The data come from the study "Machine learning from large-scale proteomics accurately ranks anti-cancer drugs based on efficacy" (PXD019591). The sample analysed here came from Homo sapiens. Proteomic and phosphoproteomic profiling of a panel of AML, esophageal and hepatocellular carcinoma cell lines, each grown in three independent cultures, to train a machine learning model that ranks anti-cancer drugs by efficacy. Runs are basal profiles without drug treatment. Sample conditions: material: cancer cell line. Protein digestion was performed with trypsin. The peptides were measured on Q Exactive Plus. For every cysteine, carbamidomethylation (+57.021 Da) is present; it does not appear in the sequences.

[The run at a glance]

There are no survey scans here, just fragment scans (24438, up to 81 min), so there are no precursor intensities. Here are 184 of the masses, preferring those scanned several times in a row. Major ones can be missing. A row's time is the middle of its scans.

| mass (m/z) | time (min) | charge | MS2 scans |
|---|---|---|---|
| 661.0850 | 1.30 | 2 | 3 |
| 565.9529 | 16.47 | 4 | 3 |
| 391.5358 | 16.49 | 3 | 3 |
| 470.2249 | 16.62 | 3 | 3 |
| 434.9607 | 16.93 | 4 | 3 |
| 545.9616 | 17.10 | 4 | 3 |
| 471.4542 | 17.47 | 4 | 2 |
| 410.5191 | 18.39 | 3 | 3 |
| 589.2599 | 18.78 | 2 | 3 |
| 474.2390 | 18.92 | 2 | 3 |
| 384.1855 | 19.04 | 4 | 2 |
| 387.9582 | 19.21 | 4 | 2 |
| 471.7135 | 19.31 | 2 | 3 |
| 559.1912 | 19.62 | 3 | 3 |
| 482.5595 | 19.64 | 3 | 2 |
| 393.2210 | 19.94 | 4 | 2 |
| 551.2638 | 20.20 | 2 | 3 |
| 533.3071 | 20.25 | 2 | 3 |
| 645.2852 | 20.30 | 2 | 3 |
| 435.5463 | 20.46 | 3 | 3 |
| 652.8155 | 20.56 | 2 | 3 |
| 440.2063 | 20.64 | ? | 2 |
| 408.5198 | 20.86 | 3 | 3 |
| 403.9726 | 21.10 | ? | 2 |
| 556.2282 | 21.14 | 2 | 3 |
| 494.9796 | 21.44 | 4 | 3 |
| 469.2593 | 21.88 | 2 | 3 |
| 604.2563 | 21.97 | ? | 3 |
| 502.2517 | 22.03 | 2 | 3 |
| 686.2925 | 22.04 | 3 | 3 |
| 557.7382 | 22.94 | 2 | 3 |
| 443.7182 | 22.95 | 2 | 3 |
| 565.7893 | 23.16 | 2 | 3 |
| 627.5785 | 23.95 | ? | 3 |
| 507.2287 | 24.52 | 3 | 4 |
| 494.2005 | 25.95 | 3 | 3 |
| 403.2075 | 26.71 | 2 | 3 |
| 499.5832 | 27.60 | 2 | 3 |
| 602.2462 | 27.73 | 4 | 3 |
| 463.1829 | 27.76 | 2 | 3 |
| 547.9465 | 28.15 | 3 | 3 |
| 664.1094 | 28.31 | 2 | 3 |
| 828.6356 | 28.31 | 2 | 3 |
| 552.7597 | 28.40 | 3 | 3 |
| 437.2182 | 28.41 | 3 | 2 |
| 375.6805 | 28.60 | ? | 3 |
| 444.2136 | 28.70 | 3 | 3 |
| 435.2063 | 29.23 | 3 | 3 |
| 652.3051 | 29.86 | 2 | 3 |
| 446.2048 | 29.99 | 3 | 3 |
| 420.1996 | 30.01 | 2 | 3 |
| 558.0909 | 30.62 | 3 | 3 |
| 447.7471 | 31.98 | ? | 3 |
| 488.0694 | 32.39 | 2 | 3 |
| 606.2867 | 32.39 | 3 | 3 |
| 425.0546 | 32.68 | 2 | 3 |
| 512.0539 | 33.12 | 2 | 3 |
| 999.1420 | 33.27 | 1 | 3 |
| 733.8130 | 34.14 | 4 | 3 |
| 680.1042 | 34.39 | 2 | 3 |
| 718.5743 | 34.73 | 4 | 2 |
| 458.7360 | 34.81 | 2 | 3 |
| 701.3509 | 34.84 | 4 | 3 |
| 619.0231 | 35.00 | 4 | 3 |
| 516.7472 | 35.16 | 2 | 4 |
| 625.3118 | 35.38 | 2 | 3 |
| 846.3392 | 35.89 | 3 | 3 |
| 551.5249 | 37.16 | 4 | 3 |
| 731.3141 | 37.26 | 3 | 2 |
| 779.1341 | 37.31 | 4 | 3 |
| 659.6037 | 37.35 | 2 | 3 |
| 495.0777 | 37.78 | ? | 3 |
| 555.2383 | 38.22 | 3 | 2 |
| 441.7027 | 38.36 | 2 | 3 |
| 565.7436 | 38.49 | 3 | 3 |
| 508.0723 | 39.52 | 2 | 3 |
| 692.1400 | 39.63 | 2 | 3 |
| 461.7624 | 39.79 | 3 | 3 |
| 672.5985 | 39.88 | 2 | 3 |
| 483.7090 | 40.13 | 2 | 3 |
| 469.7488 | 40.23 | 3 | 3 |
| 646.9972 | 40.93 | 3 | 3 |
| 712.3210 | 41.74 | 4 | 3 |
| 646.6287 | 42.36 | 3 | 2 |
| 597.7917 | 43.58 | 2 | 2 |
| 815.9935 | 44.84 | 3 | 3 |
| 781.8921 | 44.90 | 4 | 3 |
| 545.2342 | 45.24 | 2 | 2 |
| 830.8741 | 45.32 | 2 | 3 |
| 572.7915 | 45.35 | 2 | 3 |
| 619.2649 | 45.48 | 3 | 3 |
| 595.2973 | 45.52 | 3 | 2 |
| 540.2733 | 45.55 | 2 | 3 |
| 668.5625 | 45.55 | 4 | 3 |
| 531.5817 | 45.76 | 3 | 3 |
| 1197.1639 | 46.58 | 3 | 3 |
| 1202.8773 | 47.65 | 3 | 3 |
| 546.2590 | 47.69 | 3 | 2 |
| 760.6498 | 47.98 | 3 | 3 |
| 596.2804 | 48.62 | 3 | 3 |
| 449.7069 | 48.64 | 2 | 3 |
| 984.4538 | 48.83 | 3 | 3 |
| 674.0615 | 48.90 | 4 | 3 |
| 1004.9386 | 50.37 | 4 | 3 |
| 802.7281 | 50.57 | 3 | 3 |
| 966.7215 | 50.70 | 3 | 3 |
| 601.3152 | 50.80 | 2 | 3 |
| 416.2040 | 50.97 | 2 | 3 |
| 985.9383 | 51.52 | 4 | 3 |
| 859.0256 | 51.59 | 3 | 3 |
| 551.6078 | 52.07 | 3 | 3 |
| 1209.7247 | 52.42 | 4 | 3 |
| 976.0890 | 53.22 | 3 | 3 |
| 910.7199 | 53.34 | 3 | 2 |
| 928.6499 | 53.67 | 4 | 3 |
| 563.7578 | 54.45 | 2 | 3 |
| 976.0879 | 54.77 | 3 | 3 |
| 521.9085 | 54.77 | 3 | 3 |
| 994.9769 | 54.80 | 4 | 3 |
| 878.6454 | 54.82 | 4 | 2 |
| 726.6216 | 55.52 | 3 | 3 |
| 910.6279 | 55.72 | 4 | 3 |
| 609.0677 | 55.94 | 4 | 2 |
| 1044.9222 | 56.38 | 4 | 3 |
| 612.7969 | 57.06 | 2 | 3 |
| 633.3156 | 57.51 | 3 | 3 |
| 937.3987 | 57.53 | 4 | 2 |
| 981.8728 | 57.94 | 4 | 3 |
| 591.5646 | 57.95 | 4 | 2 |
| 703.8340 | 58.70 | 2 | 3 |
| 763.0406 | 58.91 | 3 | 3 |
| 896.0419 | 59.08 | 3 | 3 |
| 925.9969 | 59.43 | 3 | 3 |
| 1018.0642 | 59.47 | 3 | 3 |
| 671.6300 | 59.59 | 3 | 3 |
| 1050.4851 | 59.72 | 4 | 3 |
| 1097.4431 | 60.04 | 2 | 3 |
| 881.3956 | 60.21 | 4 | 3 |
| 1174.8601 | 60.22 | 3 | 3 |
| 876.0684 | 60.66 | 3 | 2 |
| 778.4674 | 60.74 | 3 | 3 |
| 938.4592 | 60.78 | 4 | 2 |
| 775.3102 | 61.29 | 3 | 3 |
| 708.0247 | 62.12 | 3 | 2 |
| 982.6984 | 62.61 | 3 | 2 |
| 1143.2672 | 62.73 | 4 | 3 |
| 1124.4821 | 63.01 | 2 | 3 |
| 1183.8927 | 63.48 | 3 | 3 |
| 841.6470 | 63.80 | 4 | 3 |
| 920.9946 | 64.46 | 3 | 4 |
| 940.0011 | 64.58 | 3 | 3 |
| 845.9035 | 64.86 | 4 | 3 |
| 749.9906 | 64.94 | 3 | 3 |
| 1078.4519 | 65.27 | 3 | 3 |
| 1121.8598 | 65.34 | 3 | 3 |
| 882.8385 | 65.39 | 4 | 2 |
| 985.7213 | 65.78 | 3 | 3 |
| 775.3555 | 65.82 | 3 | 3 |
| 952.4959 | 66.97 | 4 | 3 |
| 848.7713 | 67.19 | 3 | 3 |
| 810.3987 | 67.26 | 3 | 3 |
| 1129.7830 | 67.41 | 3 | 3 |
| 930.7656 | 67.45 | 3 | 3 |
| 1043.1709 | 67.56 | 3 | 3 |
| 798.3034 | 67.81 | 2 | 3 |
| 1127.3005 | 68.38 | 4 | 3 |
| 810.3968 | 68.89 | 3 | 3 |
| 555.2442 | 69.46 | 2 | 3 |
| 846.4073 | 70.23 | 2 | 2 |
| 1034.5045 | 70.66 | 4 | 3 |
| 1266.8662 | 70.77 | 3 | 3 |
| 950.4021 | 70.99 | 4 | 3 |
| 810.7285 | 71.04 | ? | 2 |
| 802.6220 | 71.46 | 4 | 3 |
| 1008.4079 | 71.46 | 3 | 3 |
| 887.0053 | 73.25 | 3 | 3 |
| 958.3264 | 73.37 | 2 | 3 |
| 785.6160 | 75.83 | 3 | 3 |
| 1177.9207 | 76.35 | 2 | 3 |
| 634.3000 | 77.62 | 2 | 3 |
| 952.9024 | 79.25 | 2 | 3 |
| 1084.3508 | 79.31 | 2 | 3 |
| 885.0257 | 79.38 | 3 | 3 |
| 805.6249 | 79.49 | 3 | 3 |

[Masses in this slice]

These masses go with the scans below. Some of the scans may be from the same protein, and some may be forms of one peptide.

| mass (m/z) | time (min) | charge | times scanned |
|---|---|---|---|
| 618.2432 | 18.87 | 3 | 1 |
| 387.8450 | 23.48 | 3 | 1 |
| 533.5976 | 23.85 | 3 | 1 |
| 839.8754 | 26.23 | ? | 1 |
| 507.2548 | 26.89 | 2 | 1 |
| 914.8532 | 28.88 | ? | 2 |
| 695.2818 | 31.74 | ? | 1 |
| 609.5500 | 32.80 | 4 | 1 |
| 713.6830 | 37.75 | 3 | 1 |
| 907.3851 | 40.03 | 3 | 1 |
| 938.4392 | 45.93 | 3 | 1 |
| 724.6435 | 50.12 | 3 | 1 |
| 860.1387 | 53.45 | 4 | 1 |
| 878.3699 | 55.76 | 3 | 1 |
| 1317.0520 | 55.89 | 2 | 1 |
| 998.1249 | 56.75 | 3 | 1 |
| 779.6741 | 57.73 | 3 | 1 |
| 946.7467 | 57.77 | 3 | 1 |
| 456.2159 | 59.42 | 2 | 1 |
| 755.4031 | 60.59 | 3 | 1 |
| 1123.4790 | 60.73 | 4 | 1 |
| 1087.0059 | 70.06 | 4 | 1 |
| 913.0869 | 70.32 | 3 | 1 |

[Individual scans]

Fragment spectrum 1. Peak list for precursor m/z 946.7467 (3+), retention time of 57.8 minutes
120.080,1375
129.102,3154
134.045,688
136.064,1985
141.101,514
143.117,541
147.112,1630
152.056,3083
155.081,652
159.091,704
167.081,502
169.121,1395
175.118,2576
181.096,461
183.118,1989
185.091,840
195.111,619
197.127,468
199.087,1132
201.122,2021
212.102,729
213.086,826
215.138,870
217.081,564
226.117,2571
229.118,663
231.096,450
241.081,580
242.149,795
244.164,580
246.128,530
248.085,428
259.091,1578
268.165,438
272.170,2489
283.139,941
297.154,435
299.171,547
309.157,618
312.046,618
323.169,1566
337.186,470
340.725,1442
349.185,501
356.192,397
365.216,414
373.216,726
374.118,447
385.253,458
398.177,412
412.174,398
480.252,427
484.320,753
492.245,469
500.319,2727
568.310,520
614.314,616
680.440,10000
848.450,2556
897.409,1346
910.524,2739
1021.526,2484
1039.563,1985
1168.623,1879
Top hit: NPWSDDESKSES[Phospho]DLEETEPVVIPR
Conf.: 0.30
Runners-up: NPWSDDESKS[Phospho]ESDLEETEPVVIPR, probability 0.25; NPWSDDES[Phospho]KSESDLEETEPVVIPR, probability 0.20; NPWS[Phospho]DDESKSESDLEETEPVVIPR, probability 0.20
Peaks accounted for, taking the likeliest candidate: y1 = 175.118 | y2 = 272.170 | y3 = 385.253 | y4 = 484.320 | y6 = 680.440 | y6++ = 340.725 | y8 = 910.524 | y9 = 1039.563 | y10 = 1168.623 | b2 = 212.102 | b3 = 398.177 | imm. W = 159.091

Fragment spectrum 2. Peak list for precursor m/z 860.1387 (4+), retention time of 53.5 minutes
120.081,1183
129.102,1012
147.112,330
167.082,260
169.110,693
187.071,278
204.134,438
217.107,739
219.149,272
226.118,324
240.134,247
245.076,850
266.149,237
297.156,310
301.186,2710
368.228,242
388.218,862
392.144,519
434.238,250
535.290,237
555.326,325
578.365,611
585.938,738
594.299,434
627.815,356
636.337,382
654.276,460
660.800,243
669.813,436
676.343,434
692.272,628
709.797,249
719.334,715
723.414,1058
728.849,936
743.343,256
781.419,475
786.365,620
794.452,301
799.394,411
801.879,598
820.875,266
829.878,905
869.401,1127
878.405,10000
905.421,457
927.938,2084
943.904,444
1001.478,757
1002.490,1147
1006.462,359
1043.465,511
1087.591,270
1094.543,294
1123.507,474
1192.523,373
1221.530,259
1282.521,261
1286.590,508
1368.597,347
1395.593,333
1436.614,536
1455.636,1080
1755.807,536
Top hit: VKAS[Phospho]PITNDGEDEFVPSDGLDKDEYTFSPGK
Conf.: 0.99
Peaks accounted for: y1 = 147.112 | y2 = 204.134 | y3 = 301.186 | y4 = 388.218 | y5 = 535.290 | y6 = 636.337 | y7 = 799.394 | y9 = 1043.465 | y11 = 1286.590 | y13++ = 728.849 | y14++ = 786.365 | y15++ = 829.878 | y16 = 1755.807 | y16++ = 878.405 | y16+++ = 585.938 | y17++ = 927.938 | y18++ = 1001.478 | y20++ = 1123.507 | b6 = 676.343 | b9 = 1006.462 | b11 = 1192.523 | b12++ = 654.276 | y1-H2O = 129.102 | y15-H2O++ = 820.875 | y16-H2O++ = 869.401 | b4-H3PO4 = 368.228 | b6-H3PO4 = 578.365 | b11-H3PO4 = 1094.543 | b13-H3PO4++ = 669.813 | b13-H2O++ = 709.797 | b14-H3PO4++ = 743.343 | int(GE) = 187.071 | int(ED) = 245.076 | int(DEF) = 392.144 | imm. F = 120.081

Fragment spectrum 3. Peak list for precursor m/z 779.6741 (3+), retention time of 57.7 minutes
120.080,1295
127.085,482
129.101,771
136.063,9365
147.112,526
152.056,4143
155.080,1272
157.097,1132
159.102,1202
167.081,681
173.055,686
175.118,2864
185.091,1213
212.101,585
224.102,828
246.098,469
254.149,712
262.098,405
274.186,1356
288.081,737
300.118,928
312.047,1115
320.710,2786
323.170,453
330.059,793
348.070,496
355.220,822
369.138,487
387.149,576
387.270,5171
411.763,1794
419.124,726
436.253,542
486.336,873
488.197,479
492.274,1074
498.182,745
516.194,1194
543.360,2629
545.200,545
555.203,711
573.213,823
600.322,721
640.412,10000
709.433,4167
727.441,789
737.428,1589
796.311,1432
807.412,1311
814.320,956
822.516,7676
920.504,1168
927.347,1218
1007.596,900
Top hit: SPSDEGPGSMGDDGQLS[Phospho]PGVLVR
Conf.: 0.99
Peaks accounted for: y1 = 175.118 | y2 = 274.186 | y3 = 387.270 | y4 = 486.336 | y5 = 543.360 | y6 = 640.412 | y6++ = 320.710 | y7 = 807.412 | b2 = 185.091 | b4 = 387.149 | b5 = 516.194 | b6 = 573.213 | b9 = 814.320 | y7-H3PO4 = 709.433 | y7-H3PO4++ = 355.220 | y8-H3PO4 = 822.516 | y8-H3PO4++ = 411.763 | y10-H3PO4 = 1007.596 | b2-H2O = 167.081 | b4-H2O = 369.138 | b5-H2O = 498.182 | b6-H2O = 555.203 | b9-H2O = 796.311 | b10-H2O = 927.347 | a2 = 157.097 | a5 = 488.197 | int(GP-CO) = 127.085 | int(GP) = 155.080 | int(GD) = 173.055 | int(GPG) = 212.101 | int(PGV) = 254.149 | int(GDD) = 288.081 | int(PSD) = 300.118 | int(MGDD) = 419.124 | int(PGSMGD) = 545.200

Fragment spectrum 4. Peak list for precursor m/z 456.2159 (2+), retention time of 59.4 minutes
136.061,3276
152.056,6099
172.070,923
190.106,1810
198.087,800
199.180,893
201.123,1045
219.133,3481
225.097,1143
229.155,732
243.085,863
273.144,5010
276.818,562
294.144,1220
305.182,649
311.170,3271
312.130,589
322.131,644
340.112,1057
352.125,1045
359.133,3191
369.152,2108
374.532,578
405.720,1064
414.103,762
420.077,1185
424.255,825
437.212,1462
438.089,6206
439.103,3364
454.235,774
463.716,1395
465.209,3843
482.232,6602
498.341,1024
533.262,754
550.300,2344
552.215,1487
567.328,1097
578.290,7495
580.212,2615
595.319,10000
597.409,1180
Top hit: GNS[Phospho]QLLLS
Conf.: 0.99
Peaks accounted for: y2 = 219.133 | b2 = 172.070 | b5 = 580.212 | y2-H2O = 201.123 | b4-H3PO4 = 369.152 | b5-H3PO4 = 482.232 | b6-H3PO4 = 595.319 | a5 = 552.215

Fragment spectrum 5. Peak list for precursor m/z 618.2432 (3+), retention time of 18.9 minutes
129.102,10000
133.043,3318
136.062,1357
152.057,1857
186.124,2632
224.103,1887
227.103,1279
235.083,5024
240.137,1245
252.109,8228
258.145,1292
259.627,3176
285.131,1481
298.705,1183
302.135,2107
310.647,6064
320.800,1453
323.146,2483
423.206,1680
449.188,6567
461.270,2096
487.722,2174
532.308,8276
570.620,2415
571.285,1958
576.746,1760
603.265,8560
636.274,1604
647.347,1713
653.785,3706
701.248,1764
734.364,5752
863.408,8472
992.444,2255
Top hit: NHAGS[Phospho]PGCEESDAGKEK
Conf.: 0.99
Peaks accounted for: y4 = 461.270 | y5 = 532.308 | y6 = 647.347 | y7 = 734.364 | y8 = 863.408 | y9 = 992.444 | y10++ = 576.746 | y12++ = 653.785 | b2 = 252.109 | b3 = 323.146 | b7 = 701.248 | y1-H2O = 129.102 | y2-H2O = 258.145 | y8-H2O++ = 423.206 | y9-H2O++ = 487.722 | b2-NH3 = 235.083 | b5-H3PO4 = 449.188 | b7-H3PO4 = 603.265 | b7-H3PO4++ = 302.135 | int(GK) = 186.124 | imm. C(cam) = 133.043

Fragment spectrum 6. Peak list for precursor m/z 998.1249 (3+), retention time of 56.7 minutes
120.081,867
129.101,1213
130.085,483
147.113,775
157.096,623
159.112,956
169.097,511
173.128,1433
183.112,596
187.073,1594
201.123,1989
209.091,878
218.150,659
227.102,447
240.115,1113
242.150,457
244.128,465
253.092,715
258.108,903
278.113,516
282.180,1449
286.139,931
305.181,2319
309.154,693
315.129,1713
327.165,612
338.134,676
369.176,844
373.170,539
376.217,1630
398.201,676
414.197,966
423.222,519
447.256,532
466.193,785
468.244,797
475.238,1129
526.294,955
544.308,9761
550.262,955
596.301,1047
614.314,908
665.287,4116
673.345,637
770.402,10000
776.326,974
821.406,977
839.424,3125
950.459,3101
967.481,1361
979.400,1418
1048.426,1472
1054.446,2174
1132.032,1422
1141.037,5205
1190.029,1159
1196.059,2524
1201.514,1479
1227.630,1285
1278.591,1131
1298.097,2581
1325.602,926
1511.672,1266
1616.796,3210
Top hit: LSVGEQPDVTHDPYEFLQS[Phospho]PEPAASAK
Conf.: 0.99
Peaks accounted for: y1 = 147.113 | y2 = 218.150 | y3 = 305.181 | y4 = 376.217 | y5 = 447.256 | y6 = 544.308 | y7 = 673.345 | y8 = 770.402 | y12 = 1325.602 | y21++ = 1190.029 | b2 = 201.123 | b6 = 614.314 | b12 = 1278.591 | y1-H2O = 129.101 | y1-NH3 = 130.085 | y6-H2O = 526.294 | y9-H3PO4 = 839.424 | y10-H3PO4 = 967.481 | y10-NH3 = 1048.426 | y12-H3PO4 = 1227.630 | y15-H3PO4 = 1616.796 | y21-H3PO4++ = 1141.037 | y24-H3PO4++ = 1298.097 | b2-H2O = 183.112 | b3-H2O = 282.180 | b5-H2O = 468.244 | b6-H2O = 596.301 | a2 = 173.128 | int(VG) = 157.096 | int(PA) = 169.097 | int(PE-H2O) = 209.091 | int(PE) = 227.102 | int(LQ) = 242.150 | int(SVG) = 244.128 | int(HD) = 253.092 | int(EQ) = 258.108 | int(VGE) = 286.139 | int(GEQ) = 315.129 | int(PAAS) = 327.165 | int(EPAA) = 369.176 | int(SVGE) = 373.170 | int(PAASA) = 398.201 | int(VGEQ) = 414.197 | int(PDVTH) = 550.262 | int(PDVTHD) = 665.287 | imm. F = 120.081

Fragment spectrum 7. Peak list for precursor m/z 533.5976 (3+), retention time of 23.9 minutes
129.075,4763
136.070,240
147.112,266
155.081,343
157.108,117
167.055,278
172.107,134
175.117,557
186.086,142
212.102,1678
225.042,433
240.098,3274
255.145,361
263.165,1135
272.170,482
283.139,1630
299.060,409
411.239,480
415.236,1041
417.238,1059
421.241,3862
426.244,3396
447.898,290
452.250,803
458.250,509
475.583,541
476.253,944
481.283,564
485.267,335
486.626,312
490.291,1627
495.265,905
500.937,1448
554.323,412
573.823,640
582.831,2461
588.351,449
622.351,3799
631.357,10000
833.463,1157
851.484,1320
Top hit: [Acetyl]-S[Phospho]QPGQKPAASPRPR
Conf.: 0.99
Peaks accounted for: y1 = 175.117 | y2 = 272.170 | y4++ = 263.165 | y8 = 851.484 | y8++ = 426.244 | y9++ = 490.291 | y10++ = 554.323 | y11++ = 582.831 | y12++ = 631.357 | y12+++ = 421.241 | y1-H2O = 157.108 | y2-NH3 = 255.145 | y8-H2O = 833.463 | y8-H2O++ = 417.238 | y9-H2O++ = 481.283 | y11-H2O++ = 573.823 | y12-H2O++ = 622.351 | b2-H3PO4 = 240.098 | precursor-H3PO4+++ = 500.937 | int(PG) = 155.081 | int(GQ) = 186.086 | int(QPG) = 283.139

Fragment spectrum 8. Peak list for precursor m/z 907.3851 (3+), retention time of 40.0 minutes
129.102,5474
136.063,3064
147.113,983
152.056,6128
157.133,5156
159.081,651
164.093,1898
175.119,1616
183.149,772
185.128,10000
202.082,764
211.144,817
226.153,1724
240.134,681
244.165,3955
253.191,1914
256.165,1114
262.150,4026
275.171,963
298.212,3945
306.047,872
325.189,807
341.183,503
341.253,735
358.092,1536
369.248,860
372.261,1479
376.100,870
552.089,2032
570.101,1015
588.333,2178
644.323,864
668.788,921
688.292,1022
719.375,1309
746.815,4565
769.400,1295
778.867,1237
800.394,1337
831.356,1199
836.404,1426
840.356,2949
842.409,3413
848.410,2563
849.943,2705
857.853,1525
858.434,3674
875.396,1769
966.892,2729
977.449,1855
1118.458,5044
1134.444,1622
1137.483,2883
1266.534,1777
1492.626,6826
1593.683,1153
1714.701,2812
Top hit: LALASS[Phospho]ENSSSTPEECEEMSEKPK
Conf.: 0.25
Runners-up: LALASSENS[Phospho]SSTPEECEEMSEKPK, probability 0.20; LALAS[Phospho]SENSSSTPEECEEMSEKPK, probability 0.20; LALASSENSS[Phospho]STPEECEEMSEKPK, probability 0.15; another sequence or form, probability 0.20
Peaks accounted for, taking the likeliest candidate: y1 = 147.113 | y2 = 244.165 | y3 = 372.261 | y5 = 588.333 | y6 = 719.375 | y7 = 848.410 | y8 = 977.449 | y9 = 1137.483 | y10 = 1266.534 | y12 = 1492.626 | y12++ = 746.815 | y13 = 1593.683 | b2 = 185.128 | b3 = 298.212 | b4 = 369.248 | y1-H2O = 129.102 | y2-H2O = 226.153 | a2 = 157.133 | a4 = 341.253 | int(ALA) = 256.165

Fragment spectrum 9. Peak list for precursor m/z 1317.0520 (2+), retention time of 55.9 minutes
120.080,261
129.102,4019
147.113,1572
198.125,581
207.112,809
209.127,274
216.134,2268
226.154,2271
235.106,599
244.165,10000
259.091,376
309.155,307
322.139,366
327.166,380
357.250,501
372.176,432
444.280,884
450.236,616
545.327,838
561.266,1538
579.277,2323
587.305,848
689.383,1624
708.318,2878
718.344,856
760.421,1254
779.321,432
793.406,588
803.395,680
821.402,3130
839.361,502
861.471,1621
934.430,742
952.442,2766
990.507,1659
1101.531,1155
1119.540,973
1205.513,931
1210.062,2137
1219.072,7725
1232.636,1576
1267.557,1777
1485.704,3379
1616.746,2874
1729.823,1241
Top hit: SFSKEELMS[Phospho]S[Phospho]DLEETAGSTSIPK
Conf.: 0.99
Peaks accounted for: y1 = 147.113 | y2 = 244.165 | y3 = 357.250 | y4 = 444.280 | y5 = 545.327 | y7 = 689.383 | y8 = 760.421 | y9 = 861.471 | y10 = 990.507 | y11 = 1119.540 | y12 = 1232.636 | b2 = 235.106 | b3 = 322.139 | b4 = 450.236 | b5 = 579.277 | b6 = 708.318 | b7 = 821.402 | b8 = 952.442 | y1-H2O = 129.102 | y2-H2O = 226.154 | y11-H2O = 1101.531 | b5-H2O = 561.266 | b7-H2O = 803.395 | b8-H2O = 934.430 | a2 = 207.112 | a7 = 793.406 | int(SK-H2O) = 198.125 | int(SK) = 216.134 | int(EE) = 259.091 | int(EEL) = 372.176 | imm. F = 120.080

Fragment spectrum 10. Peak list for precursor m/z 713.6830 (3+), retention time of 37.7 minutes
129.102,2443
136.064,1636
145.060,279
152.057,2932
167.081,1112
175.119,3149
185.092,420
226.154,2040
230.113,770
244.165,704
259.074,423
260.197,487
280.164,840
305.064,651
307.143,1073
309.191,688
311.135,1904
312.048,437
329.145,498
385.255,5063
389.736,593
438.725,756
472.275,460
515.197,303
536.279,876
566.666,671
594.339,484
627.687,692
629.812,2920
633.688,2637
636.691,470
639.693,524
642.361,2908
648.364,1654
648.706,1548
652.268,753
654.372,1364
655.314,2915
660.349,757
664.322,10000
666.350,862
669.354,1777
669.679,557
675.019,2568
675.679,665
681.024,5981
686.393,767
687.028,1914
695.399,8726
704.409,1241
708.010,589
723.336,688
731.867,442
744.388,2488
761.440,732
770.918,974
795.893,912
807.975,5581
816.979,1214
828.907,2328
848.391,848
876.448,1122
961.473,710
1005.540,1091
Top hit: SGTT[Phospho]PKPVINSTPGRT[Phospho]PLR
Conf.: 0.70
Runners-up: S[Phospho]GTTPKPVINSTPGRT[Phospho]PLR, probability 0.20; SGT[Phospho]TPKPVINSTPGRT[Phospho]PLR, probability 0.10
Peaks accounted for, taking the likeliest candidate: y1 = 175.119 | y3 = 385.255 | y7 = 876.448 | y7++ = 438.725 | y13++ = 744.388 | b2 = 145.060 | b6 = 652.268 | b8 = 848.391 | b9 = 961.473 | y7-H3PO4++ = 389.736 | y13-H3PO4++ = 695.399 | y15-H3PO4++ = 807.975 | b4-H3PO4 = 329.145 | b14-H3PO4++ = 660.349 | b16-H3PO4++ = 828.907 | precursor-H3PO4+++ = 681.024 | precursor-NH3+++ = 708.010

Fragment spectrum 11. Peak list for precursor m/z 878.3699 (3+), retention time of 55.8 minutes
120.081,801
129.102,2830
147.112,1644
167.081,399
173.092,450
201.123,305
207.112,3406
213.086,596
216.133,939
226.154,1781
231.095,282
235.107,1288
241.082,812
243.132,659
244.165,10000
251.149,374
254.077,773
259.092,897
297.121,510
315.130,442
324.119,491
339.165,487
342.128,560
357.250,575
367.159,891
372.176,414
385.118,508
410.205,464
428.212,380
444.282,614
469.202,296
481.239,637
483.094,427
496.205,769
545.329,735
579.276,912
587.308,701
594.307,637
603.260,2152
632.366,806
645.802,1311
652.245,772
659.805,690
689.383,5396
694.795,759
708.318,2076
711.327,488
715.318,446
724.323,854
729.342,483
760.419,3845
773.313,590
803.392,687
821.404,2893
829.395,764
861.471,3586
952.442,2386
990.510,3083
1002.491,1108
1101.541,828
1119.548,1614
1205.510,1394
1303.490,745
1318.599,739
Same neutral mass as scan 9, in a different charge state and at about the same time. The peaks in common include scan 9's y3, y4, y5, y7, y8, y9, y10 and y11.
Top hit: SFSKEELMS[Phospho]S[Phospho]DLEETAGSTSIPK
Conf.: 0.99
Peaks accounted for: y1 = 147.112 | y2 = 244.165 | y3 = 357.250 | y4 = 444.282 | y5 = 545.329 | y6 = 632.366 | y7 = 689.383 | y8 = 760.419 | y9 = 861.471 | y10 = 990.510 | y11 = 1119.548 | b2 = 235.107 | b5 = 579.276 | b6 = 708.318 | b7 = 821.404 | b8 = 952.442 | y1-H2O = 129.102 | y2-H2O = 226.154 | y11-H2O = 1101.541 | b7-H2O = 803.392 | b11-H3PO4 = 1303.490 | b11-H3PO4++ = 652.245 | b13-H3PO4++ = 773.313 | a2 = 207.112 | int(TA) = 173.092 | int(SI) = 201.123 | int(ET-H2O) = 213.086 | int(SK) = 216.133 | int(ET) = 231.095 | int(EE-H2O) = 241.082 | int(EL) = 243.132 | int(EE) = 259.092 | int(EEL) = 372.176 | imm. F = 120.081

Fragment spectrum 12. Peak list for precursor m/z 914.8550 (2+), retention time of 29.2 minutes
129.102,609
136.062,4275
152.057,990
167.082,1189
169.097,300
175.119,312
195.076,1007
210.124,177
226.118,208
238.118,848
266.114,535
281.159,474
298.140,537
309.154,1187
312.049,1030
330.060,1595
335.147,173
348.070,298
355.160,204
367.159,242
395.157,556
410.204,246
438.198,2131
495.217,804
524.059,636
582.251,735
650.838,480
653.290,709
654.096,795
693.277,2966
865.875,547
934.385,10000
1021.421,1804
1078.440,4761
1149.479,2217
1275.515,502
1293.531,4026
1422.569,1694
Top hit: AS[Phospho]PAEGSAGSPGSPTCCR
Conf.: 0.99
Peaks accounted for: y1 = 175.119 | y2 = 335.147 | y5 = 693.277 | y8 = 934.385 | y9 = 1021.421 | y10 = 1078.440 | y11 = 1149.479 | y13 = 1293.531 | y14 = 1422.569 | y13-H2O = 1275.515 | b3-H3PO4 = 238.118 | b4-H3PO4 = 309.154 | b5-H3PO4 = 438.198 | b6-H3PO4 = 495.217 | b7-H3PO4 = 582.251 | b8-H3PO4 = 653.290 | int(PA) = 169.097 | int(PAE) = 298.140 | int(PAEG) = 355.160

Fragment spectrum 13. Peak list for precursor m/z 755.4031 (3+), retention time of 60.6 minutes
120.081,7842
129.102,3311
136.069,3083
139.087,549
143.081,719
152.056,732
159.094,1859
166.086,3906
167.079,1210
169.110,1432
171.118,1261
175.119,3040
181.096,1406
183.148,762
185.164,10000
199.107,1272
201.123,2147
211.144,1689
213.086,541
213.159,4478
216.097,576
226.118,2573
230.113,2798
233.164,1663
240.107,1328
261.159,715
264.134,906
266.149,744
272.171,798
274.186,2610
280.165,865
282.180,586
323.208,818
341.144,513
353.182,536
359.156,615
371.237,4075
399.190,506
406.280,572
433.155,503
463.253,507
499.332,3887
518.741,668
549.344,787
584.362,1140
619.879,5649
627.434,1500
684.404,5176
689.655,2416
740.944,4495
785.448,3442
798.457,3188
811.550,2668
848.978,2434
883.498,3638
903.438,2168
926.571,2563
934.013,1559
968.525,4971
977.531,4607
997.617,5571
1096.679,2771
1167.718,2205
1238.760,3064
Top hit: VLSTS[Phospho]TDLEAAVADALKKPVR
Conf.: 0.90
Runners-up: VLST[Phospho]STDLEAAVADALKKPVR, probability 0.05
Peaks accounted for, taking the likeliest candidate: y1 = 175.119 | y2 = 274.186 | y3 = 371.237 | y4 = 499.332 | y5 = 627.434 | y7 = 811.550 | y7++ = 406.280 | y8 = 926.571 | y9 = 997.617 | y10 = 1096.679 | y11 = 1167.718 | y11++ = 584.362 | y12 = 1238.760 | y12++ = 619.879 | y13++ = 684.404 | y14++ = 740.944 | y15++ = 798.457 | y16++ = 848.978 | b2 = 213.159 | y17-H3PO4++ = 883.498 | y18-H3PO4++ = 934.013 | y19-H3PO4++ = 977.531 | b3-H2O = 282.180 | a2 = 185.164 | int(AA) = 143.081 | int(LS) = 201.123

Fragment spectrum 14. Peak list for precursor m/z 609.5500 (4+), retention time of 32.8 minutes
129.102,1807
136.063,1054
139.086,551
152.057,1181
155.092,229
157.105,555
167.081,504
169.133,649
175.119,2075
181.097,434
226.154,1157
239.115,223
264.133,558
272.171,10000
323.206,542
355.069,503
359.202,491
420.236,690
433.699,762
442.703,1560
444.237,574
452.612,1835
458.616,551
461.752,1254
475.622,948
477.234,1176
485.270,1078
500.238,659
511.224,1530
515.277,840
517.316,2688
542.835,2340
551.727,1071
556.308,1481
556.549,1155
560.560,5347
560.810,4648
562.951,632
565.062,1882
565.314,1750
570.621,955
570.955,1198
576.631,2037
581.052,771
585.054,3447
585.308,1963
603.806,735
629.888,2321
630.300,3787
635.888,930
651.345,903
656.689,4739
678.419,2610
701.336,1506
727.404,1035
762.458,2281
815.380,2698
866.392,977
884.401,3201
Top hit: RVGMADANS[Phospho]PPKPLSKPRT[Phospho]PR
Conf.: 0.75
Runners-up: RVGMADANS[Phospho]PPKPLS[Phospho]KPRTPR, probability 0.25
Peaks accounted for, taking the likeliest candidate: y1 = 175.119 | y2 = 272.171 | y12++ = 727.404 | y12+++ = 485.270 | b3++ = 157.105 | b4 = 444.237 | b5 = 515.277 | b6 = 630.300 | b7 = 701.336 | b8 = 815.380 | y9-H3PO4++ = 517.316 | y11-H3PO4++ = 629.888 | y12-H3PO4++ = 678.419 | b9-H3PO4 = 884.401 | b9-H3PO4++ = 442.703 | b12-H3PO4++ = 603.806 | precursor-H3PO4++++ = 585.054 | int(PK) = 226.154 | int(PPK) = 323.206 | precursor-H3PO4++++ 13C = 585.308

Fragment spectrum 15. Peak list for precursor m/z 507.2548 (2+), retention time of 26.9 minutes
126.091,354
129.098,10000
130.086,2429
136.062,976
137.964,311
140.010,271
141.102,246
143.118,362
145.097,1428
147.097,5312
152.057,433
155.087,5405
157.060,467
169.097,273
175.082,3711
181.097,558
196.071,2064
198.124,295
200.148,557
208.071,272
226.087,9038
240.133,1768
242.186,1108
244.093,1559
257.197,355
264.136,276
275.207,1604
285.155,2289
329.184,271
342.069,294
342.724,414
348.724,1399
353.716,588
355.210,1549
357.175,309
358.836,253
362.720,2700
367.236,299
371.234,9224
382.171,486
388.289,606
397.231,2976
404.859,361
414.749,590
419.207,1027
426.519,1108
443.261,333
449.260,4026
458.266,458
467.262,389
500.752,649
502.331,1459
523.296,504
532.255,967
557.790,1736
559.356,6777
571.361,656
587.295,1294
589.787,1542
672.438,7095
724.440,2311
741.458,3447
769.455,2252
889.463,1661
Top hit: SSS[Phospho]LGNLKK
Conf.: 0.95
Runners-up: SS[Phospho]SLGNLKK, probability 0.05
Peaks accounted for, taking the likeliest candidate: y2 = 275.207 | y3 = 388.289 | y4 = 502.331 | y5 = 559.356 | y6 = 672.438 | b3 = 342.069 | y1-NH3 = 130.086 | y2-H2O = 257.197 | y7-H3PO4 = 741.458 | y7-H3PO4++ = 371.234 | y8-H3PO4++ = 414.749 | b2-H2O = 157.060 | b3-H3PO4 = 244.093 | b4-H3PO4 = 357.175 | precursor-H3PO4++ = 458.266 | int(LGN) = 285.155

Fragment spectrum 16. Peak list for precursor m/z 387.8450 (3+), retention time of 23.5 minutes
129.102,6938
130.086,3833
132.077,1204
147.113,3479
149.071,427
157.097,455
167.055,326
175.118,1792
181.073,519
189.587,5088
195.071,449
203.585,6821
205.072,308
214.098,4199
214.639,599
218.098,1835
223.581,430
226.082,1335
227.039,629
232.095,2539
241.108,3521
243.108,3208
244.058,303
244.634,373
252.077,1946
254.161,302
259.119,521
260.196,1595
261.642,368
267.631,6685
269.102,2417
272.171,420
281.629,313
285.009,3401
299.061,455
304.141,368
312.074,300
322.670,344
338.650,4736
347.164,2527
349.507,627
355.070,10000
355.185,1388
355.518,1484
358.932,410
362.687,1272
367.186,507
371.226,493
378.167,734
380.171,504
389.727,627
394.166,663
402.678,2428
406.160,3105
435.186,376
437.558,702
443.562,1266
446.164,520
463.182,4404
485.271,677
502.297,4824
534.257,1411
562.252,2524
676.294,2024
Top hit: unknown

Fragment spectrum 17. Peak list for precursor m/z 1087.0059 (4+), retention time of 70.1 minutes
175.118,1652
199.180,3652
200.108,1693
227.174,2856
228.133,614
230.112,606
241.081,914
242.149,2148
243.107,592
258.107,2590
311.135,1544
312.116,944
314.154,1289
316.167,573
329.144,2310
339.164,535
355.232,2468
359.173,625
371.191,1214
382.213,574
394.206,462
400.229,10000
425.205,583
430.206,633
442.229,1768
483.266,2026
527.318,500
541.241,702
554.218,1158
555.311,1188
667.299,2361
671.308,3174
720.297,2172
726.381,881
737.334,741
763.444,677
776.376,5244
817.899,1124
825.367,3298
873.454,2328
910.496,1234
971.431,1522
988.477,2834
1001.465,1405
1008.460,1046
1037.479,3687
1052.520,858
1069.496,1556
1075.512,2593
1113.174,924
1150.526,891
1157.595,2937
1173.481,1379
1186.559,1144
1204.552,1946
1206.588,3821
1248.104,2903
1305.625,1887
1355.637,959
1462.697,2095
Top hit: ILQEAQNLMALTNVDT[Phospho]PLKGGLNT[Phospho]PLHESDFSGVT[Phospho]PQR
Conf.: 0.55
Runners-up: ILQEAQNLMALT[Phospho]NVDTPLKGGLNT[Phospho]PLHESDFSGVT[Phospho]PQR, probability 0.30; another sequence or form, probability 0.15
Peaks accounted for, taking the likeliest candidate: y1 = 175.118 | y3 = 400.229 | y6 = 737.334 | y8 = 971.431 | y10 = 1173.481 | y12++ = 720.297 | y14++ = 825.367 | b2 = 227.174 | b3 = 355.232 | b5 = 555.311 | b8 = 910.496 | y4-H3PO4 = 483.266 | y7-H3PO4 = 726.381 | y8-H3PO4 = 873.454 | y9-H3PO4 = 988.477 | y10-H3PO4 = 1075.512 | y11-H3PO4 = 1204.552 | y12-H3PO4++ = 671.308 | y14-H3PO4++ = 776.376 | y22-H3PO4++ = 1206.588 | a2 = 199.180 | a5 = 527.318 | int(NL) = 228.133 | int(QE-CO) = 230.112 | int(LQ) = 242.149 | int(QN) = 243.107 | int(QE) = 258.107 | int(QEA-H2O) = 311.135 | int(LMA) = 316.167 | int(QEA) = 329.144 | int(NLM) = 359.173 | int(LQE) = 371.191 | int(LQEA) = 442.229

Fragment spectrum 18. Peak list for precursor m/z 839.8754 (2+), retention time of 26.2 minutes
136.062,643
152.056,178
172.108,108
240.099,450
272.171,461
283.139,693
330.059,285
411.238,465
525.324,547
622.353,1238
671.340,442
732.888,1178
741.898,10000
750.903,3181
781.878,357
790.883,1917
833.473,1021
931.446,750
Against scan 7, this peptide measures about 79.97 Da heavier. Shared peaks include scan 7's y2. Moved by the same mass, divided by the ion's charge: that scan's y8 to 931.446, y12++ to 671.340.
Top hit: [Acetyl]-S[Phospho]QPGQKPAAS[Phospho]PRPR
Conf.: 0.90
Peaks accounted for: y2 = 272.171 | y4 = 525.324 | y8 = 931.446 | y12++ = 671.340 | y3-NH3 = 411.238 | y8-H3PO4 = 833.473 | y12-H3PO4++ = 622.353 | b2-H3PO4 = 240.099 | precursor-H3PO4++ = 790.883 | int(QPG) = 283.139

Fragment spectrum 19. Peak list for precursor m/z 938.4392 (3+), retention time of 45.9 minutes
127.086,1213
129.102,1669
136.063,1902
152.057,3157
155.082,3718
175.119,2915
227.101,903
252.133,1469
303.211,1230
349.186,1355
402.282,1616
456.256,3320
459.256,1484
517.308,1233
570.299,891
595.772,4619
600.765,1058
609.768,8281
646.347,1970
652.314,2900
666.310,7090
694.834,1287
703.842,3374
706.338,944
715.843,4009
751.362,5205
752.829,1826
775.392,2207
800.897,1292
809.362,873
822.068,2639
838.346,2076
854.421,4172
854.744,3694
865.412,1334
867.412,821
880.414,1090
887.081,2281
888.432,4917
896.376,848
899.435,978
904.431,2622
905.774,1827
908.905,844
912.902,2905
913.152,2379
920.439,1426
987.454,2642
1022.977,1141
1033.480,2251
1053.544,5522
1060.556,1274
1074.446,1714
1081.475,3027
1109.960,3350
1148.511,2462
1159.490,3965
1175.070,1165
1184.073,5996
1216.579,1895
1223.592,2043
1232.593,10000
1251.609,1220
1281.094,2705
Top hit: PGPPPSTSSPHLTAHS[Phospho]EPSLWNPPSR
Conf.: 0.65
Runners-up: PGPPPSTSS[Phospho]PHLTAHSEPSLWNPPSR, probability 0.15; another sequence or form, probability 0.20
Peaks accounted for, taking the likeliest candidate: y1 = 175.119 | y4 = 456.256 | y5 = 570.299 | y9 = 1053.544 | y24+++ = 887.081 | b2 = 155.082 | b3 = 252.133 | b4 = 349.186 | y11-H3PO4 = 1251.609 | y12-H3PO4++ = 694.834 | y22-H3PO4++ = 1184.073 | y23-H3PO4++ = 1232.593 | b18-H3PO4++ = 880.414 | a2 = 127.086 | precursor-H3PO4+++ = 905.774

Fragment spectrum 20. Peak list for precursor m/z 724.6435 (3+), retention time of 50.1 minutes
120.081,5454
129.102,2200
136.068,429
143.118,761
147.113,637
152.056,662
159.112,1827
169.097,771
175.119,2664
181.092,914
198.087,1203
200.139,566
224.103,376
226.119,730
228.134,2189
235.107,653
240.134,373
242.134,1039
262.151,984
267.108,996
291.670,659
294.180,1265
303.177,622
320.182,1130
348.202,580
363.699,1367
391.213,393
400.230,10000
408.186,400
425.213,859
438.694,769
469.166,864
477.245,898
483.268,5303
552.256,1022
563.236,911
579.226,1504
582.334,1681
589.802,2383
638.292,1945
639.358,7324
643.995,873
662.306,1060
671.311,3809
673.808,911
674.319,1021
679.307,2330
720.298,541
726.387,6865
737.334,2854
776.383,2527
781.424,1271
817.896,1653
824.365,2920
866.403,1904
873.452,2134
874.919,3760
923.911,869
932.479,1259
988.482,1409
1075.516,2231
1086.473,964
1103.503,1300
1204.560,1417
Top hit: GGLNT[Phospho]PLHESDFSGVT[Phospho]PQR
Conf.: 0.99
Peaks accounted for: y1 = 175.119 | y2 = 303.177 | y3 = 400.230 | y6 = 737.334 | y7 = 824.365 | y12++ = 720.298 | b3 = 228.134 | y4-H3PO4 = 483.268 | y4-H2O = 563.236 | y4-H3PO4++ = 242.134 | y5-H3PO4 = 582.334 | y5-H2O = 662.306 | y5-H3PO4++ = 291.670 | y6-H3PO4 = 639.358 | y6-H3PO4++ = 320.182 | y7-H3PO4 = 726.387 | y7-H3PO4++ = 363.699 | y8-H3PO4 = 873.452 | y10-H3PO4 = 1075.516 | y11-H3PO4 = 1204.560 | y12-H3PO4++ = 671.311 | y14-H3PO4++ = 776.383 | y16-H3PO4++ = 923.911 | b5-H3PO4 = 425.213 | b10-H3PO4 = 988.482 | b11-H3PO4 = 1103.503 | b11-H3PO4++ = 552.256 | a3 = 200.139 | int(PQ) = 226.119 | int(FS) = 235.107 | int(HE) = 267.108 | int(PLH) = 348.202 | int(HESD) = 469.166 | int(PLHE) = 477.245 | int(PLHESD) = 679.307 | imm. F = 120.081

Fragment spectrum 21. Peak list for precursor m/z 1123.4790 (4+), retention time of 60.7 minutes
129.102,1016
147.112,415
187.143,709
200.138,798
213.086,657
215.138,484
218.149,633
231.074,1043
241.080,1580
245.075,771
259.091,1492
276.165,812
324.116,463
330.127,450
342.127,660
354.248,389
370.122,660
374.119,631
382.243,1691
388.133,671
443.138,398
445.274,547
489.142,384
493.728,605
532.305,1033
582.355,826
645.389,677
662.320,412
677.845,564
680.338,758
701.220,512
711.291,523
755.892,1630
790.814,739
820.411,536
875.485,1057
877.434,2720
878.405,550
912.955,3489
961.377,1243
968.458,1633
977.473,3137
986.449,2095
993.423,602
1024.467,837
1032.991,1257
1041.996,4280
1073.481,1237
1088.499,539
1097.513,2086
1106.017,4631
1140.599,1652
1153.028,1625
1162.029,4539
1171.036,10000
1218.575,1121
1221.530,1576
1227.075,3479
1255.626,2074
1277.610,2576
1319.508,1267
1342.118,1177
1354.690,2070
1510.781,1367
Top hit: KAS[Phospho]ISLT[Phospho]DDEVDDEEETIEEEEANEGVVDHQTELSNLAK
Conf.: 0.65
Runners-up: KASIS[Phospho]LT[Phospho]DDEVDDEEETIEEEEANEGVVDHQTELSNLAK, probability 0.20; KAS[Phospho]IS[Phospho]LTDDEVDDEEETIEEEEANEGVVDHQTELSNLAK, probability 0.10
Peaks accounted for, taking the likeliest candidate: y1 = 147.112 | y2 = 218.149 | y4 = 445.274 | y5 = 532.305 | y6 = 645.389 | y8 = 875.485 | y10 = 1140.599 | y11 = 1255.626 | y12 = 1354.690 | y12++ = 677.845 | y14 = 1510.781 | y14++ = 755.892 | y15++ = 820.411 | y16++ = 877.434 | y17++ = 912.955 | y18++ = 977.473 | y19++ = 1041.996 | y21++ = 1171.036 | b2 = 200.138 | b6 = 680.338 | b11 = 1319.508 | y1-H2O = 129.102 | y19-H2O++ = 1032.991 | y20-H2O++ = 1097.513 | y21-H2O++ = 1162.029 | y22-H2O++ = 1218.575 | b4-H3PO4 = 382.243 | b6-H3PO4 = 582.355 | b6-H2O = 662.320 | b8-H3PO4 = 878.405 | b9-H3PO4 = 993.423 | b11-H3PO4 = 1221.530 | b14-H3PO4++ = 790.814 | int(TI-CO) = 187.143 | int(TI) = 215.138 | int(EE-H2O) = 241.080 | int(DE) = 245.075 | int(EE) = 259.091 | int(VDD) = 330.127 | int(EEE-H2O) = 370.122 | int(DEE) = 374.119 | int(EEE) = 388.133 | int(DDEE) = 489.142

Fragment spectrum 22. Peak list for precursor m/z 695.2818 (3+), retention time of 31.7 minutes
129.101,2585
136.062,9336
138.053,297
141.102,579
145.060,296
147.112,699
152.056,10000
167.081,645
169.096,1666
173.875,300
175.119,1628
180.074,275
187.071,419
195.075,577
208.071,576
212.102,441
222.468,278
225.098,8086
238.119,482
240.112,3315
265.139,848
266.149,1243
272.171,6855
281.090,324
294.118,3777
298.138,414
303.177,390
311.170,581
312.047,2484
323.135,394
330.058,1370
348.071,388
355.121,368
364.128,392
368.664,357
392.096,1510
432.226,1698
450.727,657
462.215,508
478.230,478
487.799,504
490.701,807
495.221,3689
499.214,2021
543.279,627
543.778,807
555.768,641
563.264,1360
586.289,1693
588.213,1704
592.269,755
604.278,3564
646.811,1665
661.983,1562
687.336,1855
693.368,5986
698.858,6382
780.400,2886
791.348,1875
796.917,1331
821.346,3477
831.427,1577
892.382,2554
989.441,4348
Top hit: [Acetyl]-S[Phospho]QKQEEENPAEETGEEK
Conf.: 0.85
Runners-up: another sequence or form, probability 0.15
Peaks accounted for: y1 = 147.112 | y4 = 462.215 | y5 = 563.264 | y7 = 821.346 | y8 = 892.382 | y9 = 989.441 | y9++ = 495.221 | y1-H2O = 129.101 | b8-H3PO4++ = 499.214 | b9-NH3++ = 588.213

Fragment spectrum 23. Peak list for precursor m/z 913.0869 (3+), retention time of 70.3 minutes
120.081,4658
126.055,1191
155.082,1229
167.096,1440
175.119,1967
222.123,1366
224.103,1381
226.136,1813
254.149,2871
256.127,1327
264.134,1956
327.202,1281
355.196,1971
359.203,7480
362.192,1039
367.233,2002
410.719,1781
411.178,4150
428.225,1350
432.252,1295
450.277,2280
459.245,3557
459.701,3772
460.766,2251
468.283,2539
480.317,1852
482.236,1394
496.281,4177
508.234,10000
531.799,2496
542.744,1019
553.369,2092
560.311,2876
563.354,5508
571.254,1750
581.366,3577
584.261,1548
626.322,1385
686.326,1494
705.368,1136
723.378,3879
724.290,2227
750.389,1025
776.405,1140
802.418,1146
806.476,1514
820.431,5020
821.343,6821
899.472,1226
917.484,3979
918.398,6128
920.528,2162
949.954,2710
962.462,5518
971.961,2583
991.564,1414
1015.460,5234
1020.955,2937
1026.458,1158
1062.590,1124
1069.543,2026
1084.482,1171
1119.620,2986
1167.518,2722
Top hit: TPGVLLPGAGGAAGFGMTS[Phospho]PPPPTS[Phospho]PSR
Conf.: 0.95
Peaks accounted for: y1 = 175.119 | y3 = 359.203 | y6 = 724.290 | y7 = 821.343 | y7++ = 411.178 | y8 = 918.398 | y8++ = 459.701 | y9 = 1015.460 | y9++ = 508.234 | b3 = 256.127 | b4 = 355.196 | b5 = 468.283 | b6 = 581.366 | b9 = 806.476 | b11 = 920.528 | b12 = 991.564 | b13 = 1062.590 | b14 = 1119.620 | y4-H3PO4 = 428.225 | y6-H3PO4 = 626.322 | y7-H3PO4 = 723.378 | y7-H3PO4++ = 362.192 | y8-H3PO4 = 820.431 | y8-H3PO4++ = 410.719 | y9-H3PO4 = 917.484 | y9-H3PO4++ = 459.245 | y10-H3PO4 = 1084.482 | y10-H3PO4++ = 542.744 | b5-H2O = 450.277 | b6-H2O = 563.354 | a4 = 327.202 | a6 = 553.369 | int(PG) = 155.082 | int(PGV) = 254.149 | int(PGVL) = 367.233 | int(PGVLL) = 480.317 | imm. F = 120.081

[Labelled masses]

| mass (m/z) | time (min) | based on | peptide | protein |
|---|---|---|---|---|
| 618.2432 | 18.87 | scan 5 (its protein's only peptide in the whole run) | NHAGS[Phospho]PGCEESDAGKEK | CASP2 (rests on one peptide) |
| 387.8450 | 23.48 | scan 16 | not assigned | - |
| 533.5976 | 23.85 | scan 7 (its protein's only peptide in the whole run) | [Acetyl]-S[Phospho]QPGQKPAASPRPR | CAST (rests on one peptide) |
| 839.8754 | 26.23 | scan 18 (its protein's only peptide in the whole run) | [Acetyl]-S[Phospho]QPGQKPAAS[Phospho]PRPR | CAST (rests on one peptide) |
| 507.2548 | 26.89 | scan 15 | SSS[Phospho]LGNLKK (site uncertain) | PPFIBP1 |
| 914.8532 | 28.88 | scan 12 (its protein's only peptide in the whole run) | AS[Phospho]PAEGSAGSPGSPTCCR | KLRG2 (rests on one peptide) |
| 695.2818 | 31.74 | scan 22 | [Acetyl]-S[Phospho]QKQEEENPAEETGEEK | ENSA |
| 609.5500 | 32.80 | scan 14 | RVGMADANS[Phospho]PPKPLSKPRT[Phospho]PR (site uncertain) | DNMT1 |
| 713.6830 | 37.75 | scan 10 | SGTT[Phospho]PKPVINSTPGRT[Phospho]PLR (site uncertain) | CDC5L |
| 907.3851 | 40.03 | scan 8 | LALASS[Phospho]ENSSSTPEECEEMSEKPK (only a guess) | NOP56, if the peptide is right |
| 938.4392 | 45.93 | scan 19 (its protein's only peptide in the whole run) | PGPPPSTSSPHLTAHS[Phospho]EPSLWNPPSR (uncertain) | MAP4K1, if the peptide is right (rests on one peptide) |
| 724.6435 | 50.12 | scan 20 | GGLNT[Phospho]PLHESDFSGVT[Phospho]PQR | CDC5L |
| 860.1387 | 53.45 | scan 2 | VKAS[Phospho]PITNDGEDEFVPSDGLDKDEYTFSPGK | TOP2B |
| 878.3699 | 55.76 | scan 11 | SFSKEELMS[Phospho]S[Phospho]DLEETAGSTSIPK | NOP56 |
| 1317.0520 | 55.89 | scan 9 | SFSKEELMS[Phospho]S[Phospho]DLEETAGSTSIPK | NOP56 |
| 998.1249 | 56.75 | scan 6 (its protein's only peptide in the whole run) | LSVGEQPDVTHDPYEFLQS[Phospho]PEPAASAK | BRD9 (rests on one peptide) |
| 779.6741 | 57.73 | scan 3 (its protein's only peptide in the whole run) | SPSDEGPGSMGDDGQLS[Phospho]PGVLVR | MAP4K1 (rests on one peptide) |
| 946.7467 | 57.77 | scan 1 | NPWSDDESKSES[Phospho]DLEETEPVVIPR (site uncertain) | TOP2B |
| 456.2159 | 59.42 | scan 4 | GNS[Phospho]QLLLS | NOP2 |
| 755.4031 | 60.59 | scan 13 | VLSTS[Phospho]TDLEAAVADALKKPVR (site uncertain) | CLASP1 |
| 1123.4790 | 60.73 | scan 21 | KAS[Phospho]ISLT[Phospho]DDEVDDEEETIEEEEANEGVVDHQTELSNLAK (site uncertain) | EP400 |
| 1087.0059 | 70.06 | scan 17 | ILQEAQNLMALTNVDT[Phospho]PLKGGLNT[Phospho]PLHESDFSGVT[Phospho]PQR (site uncertain) | CDC5L |
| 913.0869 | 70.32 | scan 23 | TPGVLLPGAGGAAGFGMTS[Phospho]PPPPTS[Phospho]PSR | EP400 (or a close relative) |

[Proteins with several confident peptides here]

- Scans 1 and 2: 2 peptides of DNA topoisomerase 2-beta (TOP2B, Q02880). These scans cover residues 1333-1356 and 1397-1427 of its 1626 residues.
- Scans 10, 17 and 20: 3 peptides of Cell division cycle 5-like protein (CDC5L, Q99459). These scans cover residues 362-399 and 427-445 of its 802 residues.
- Scans 21 and 23: 2 peptides of E1A-binding protein p400 (EP400, Q96L91). These scans cover residues 297-324 and 939-977 of its 3159 residues. 1 of the peptides could also come from a close relative.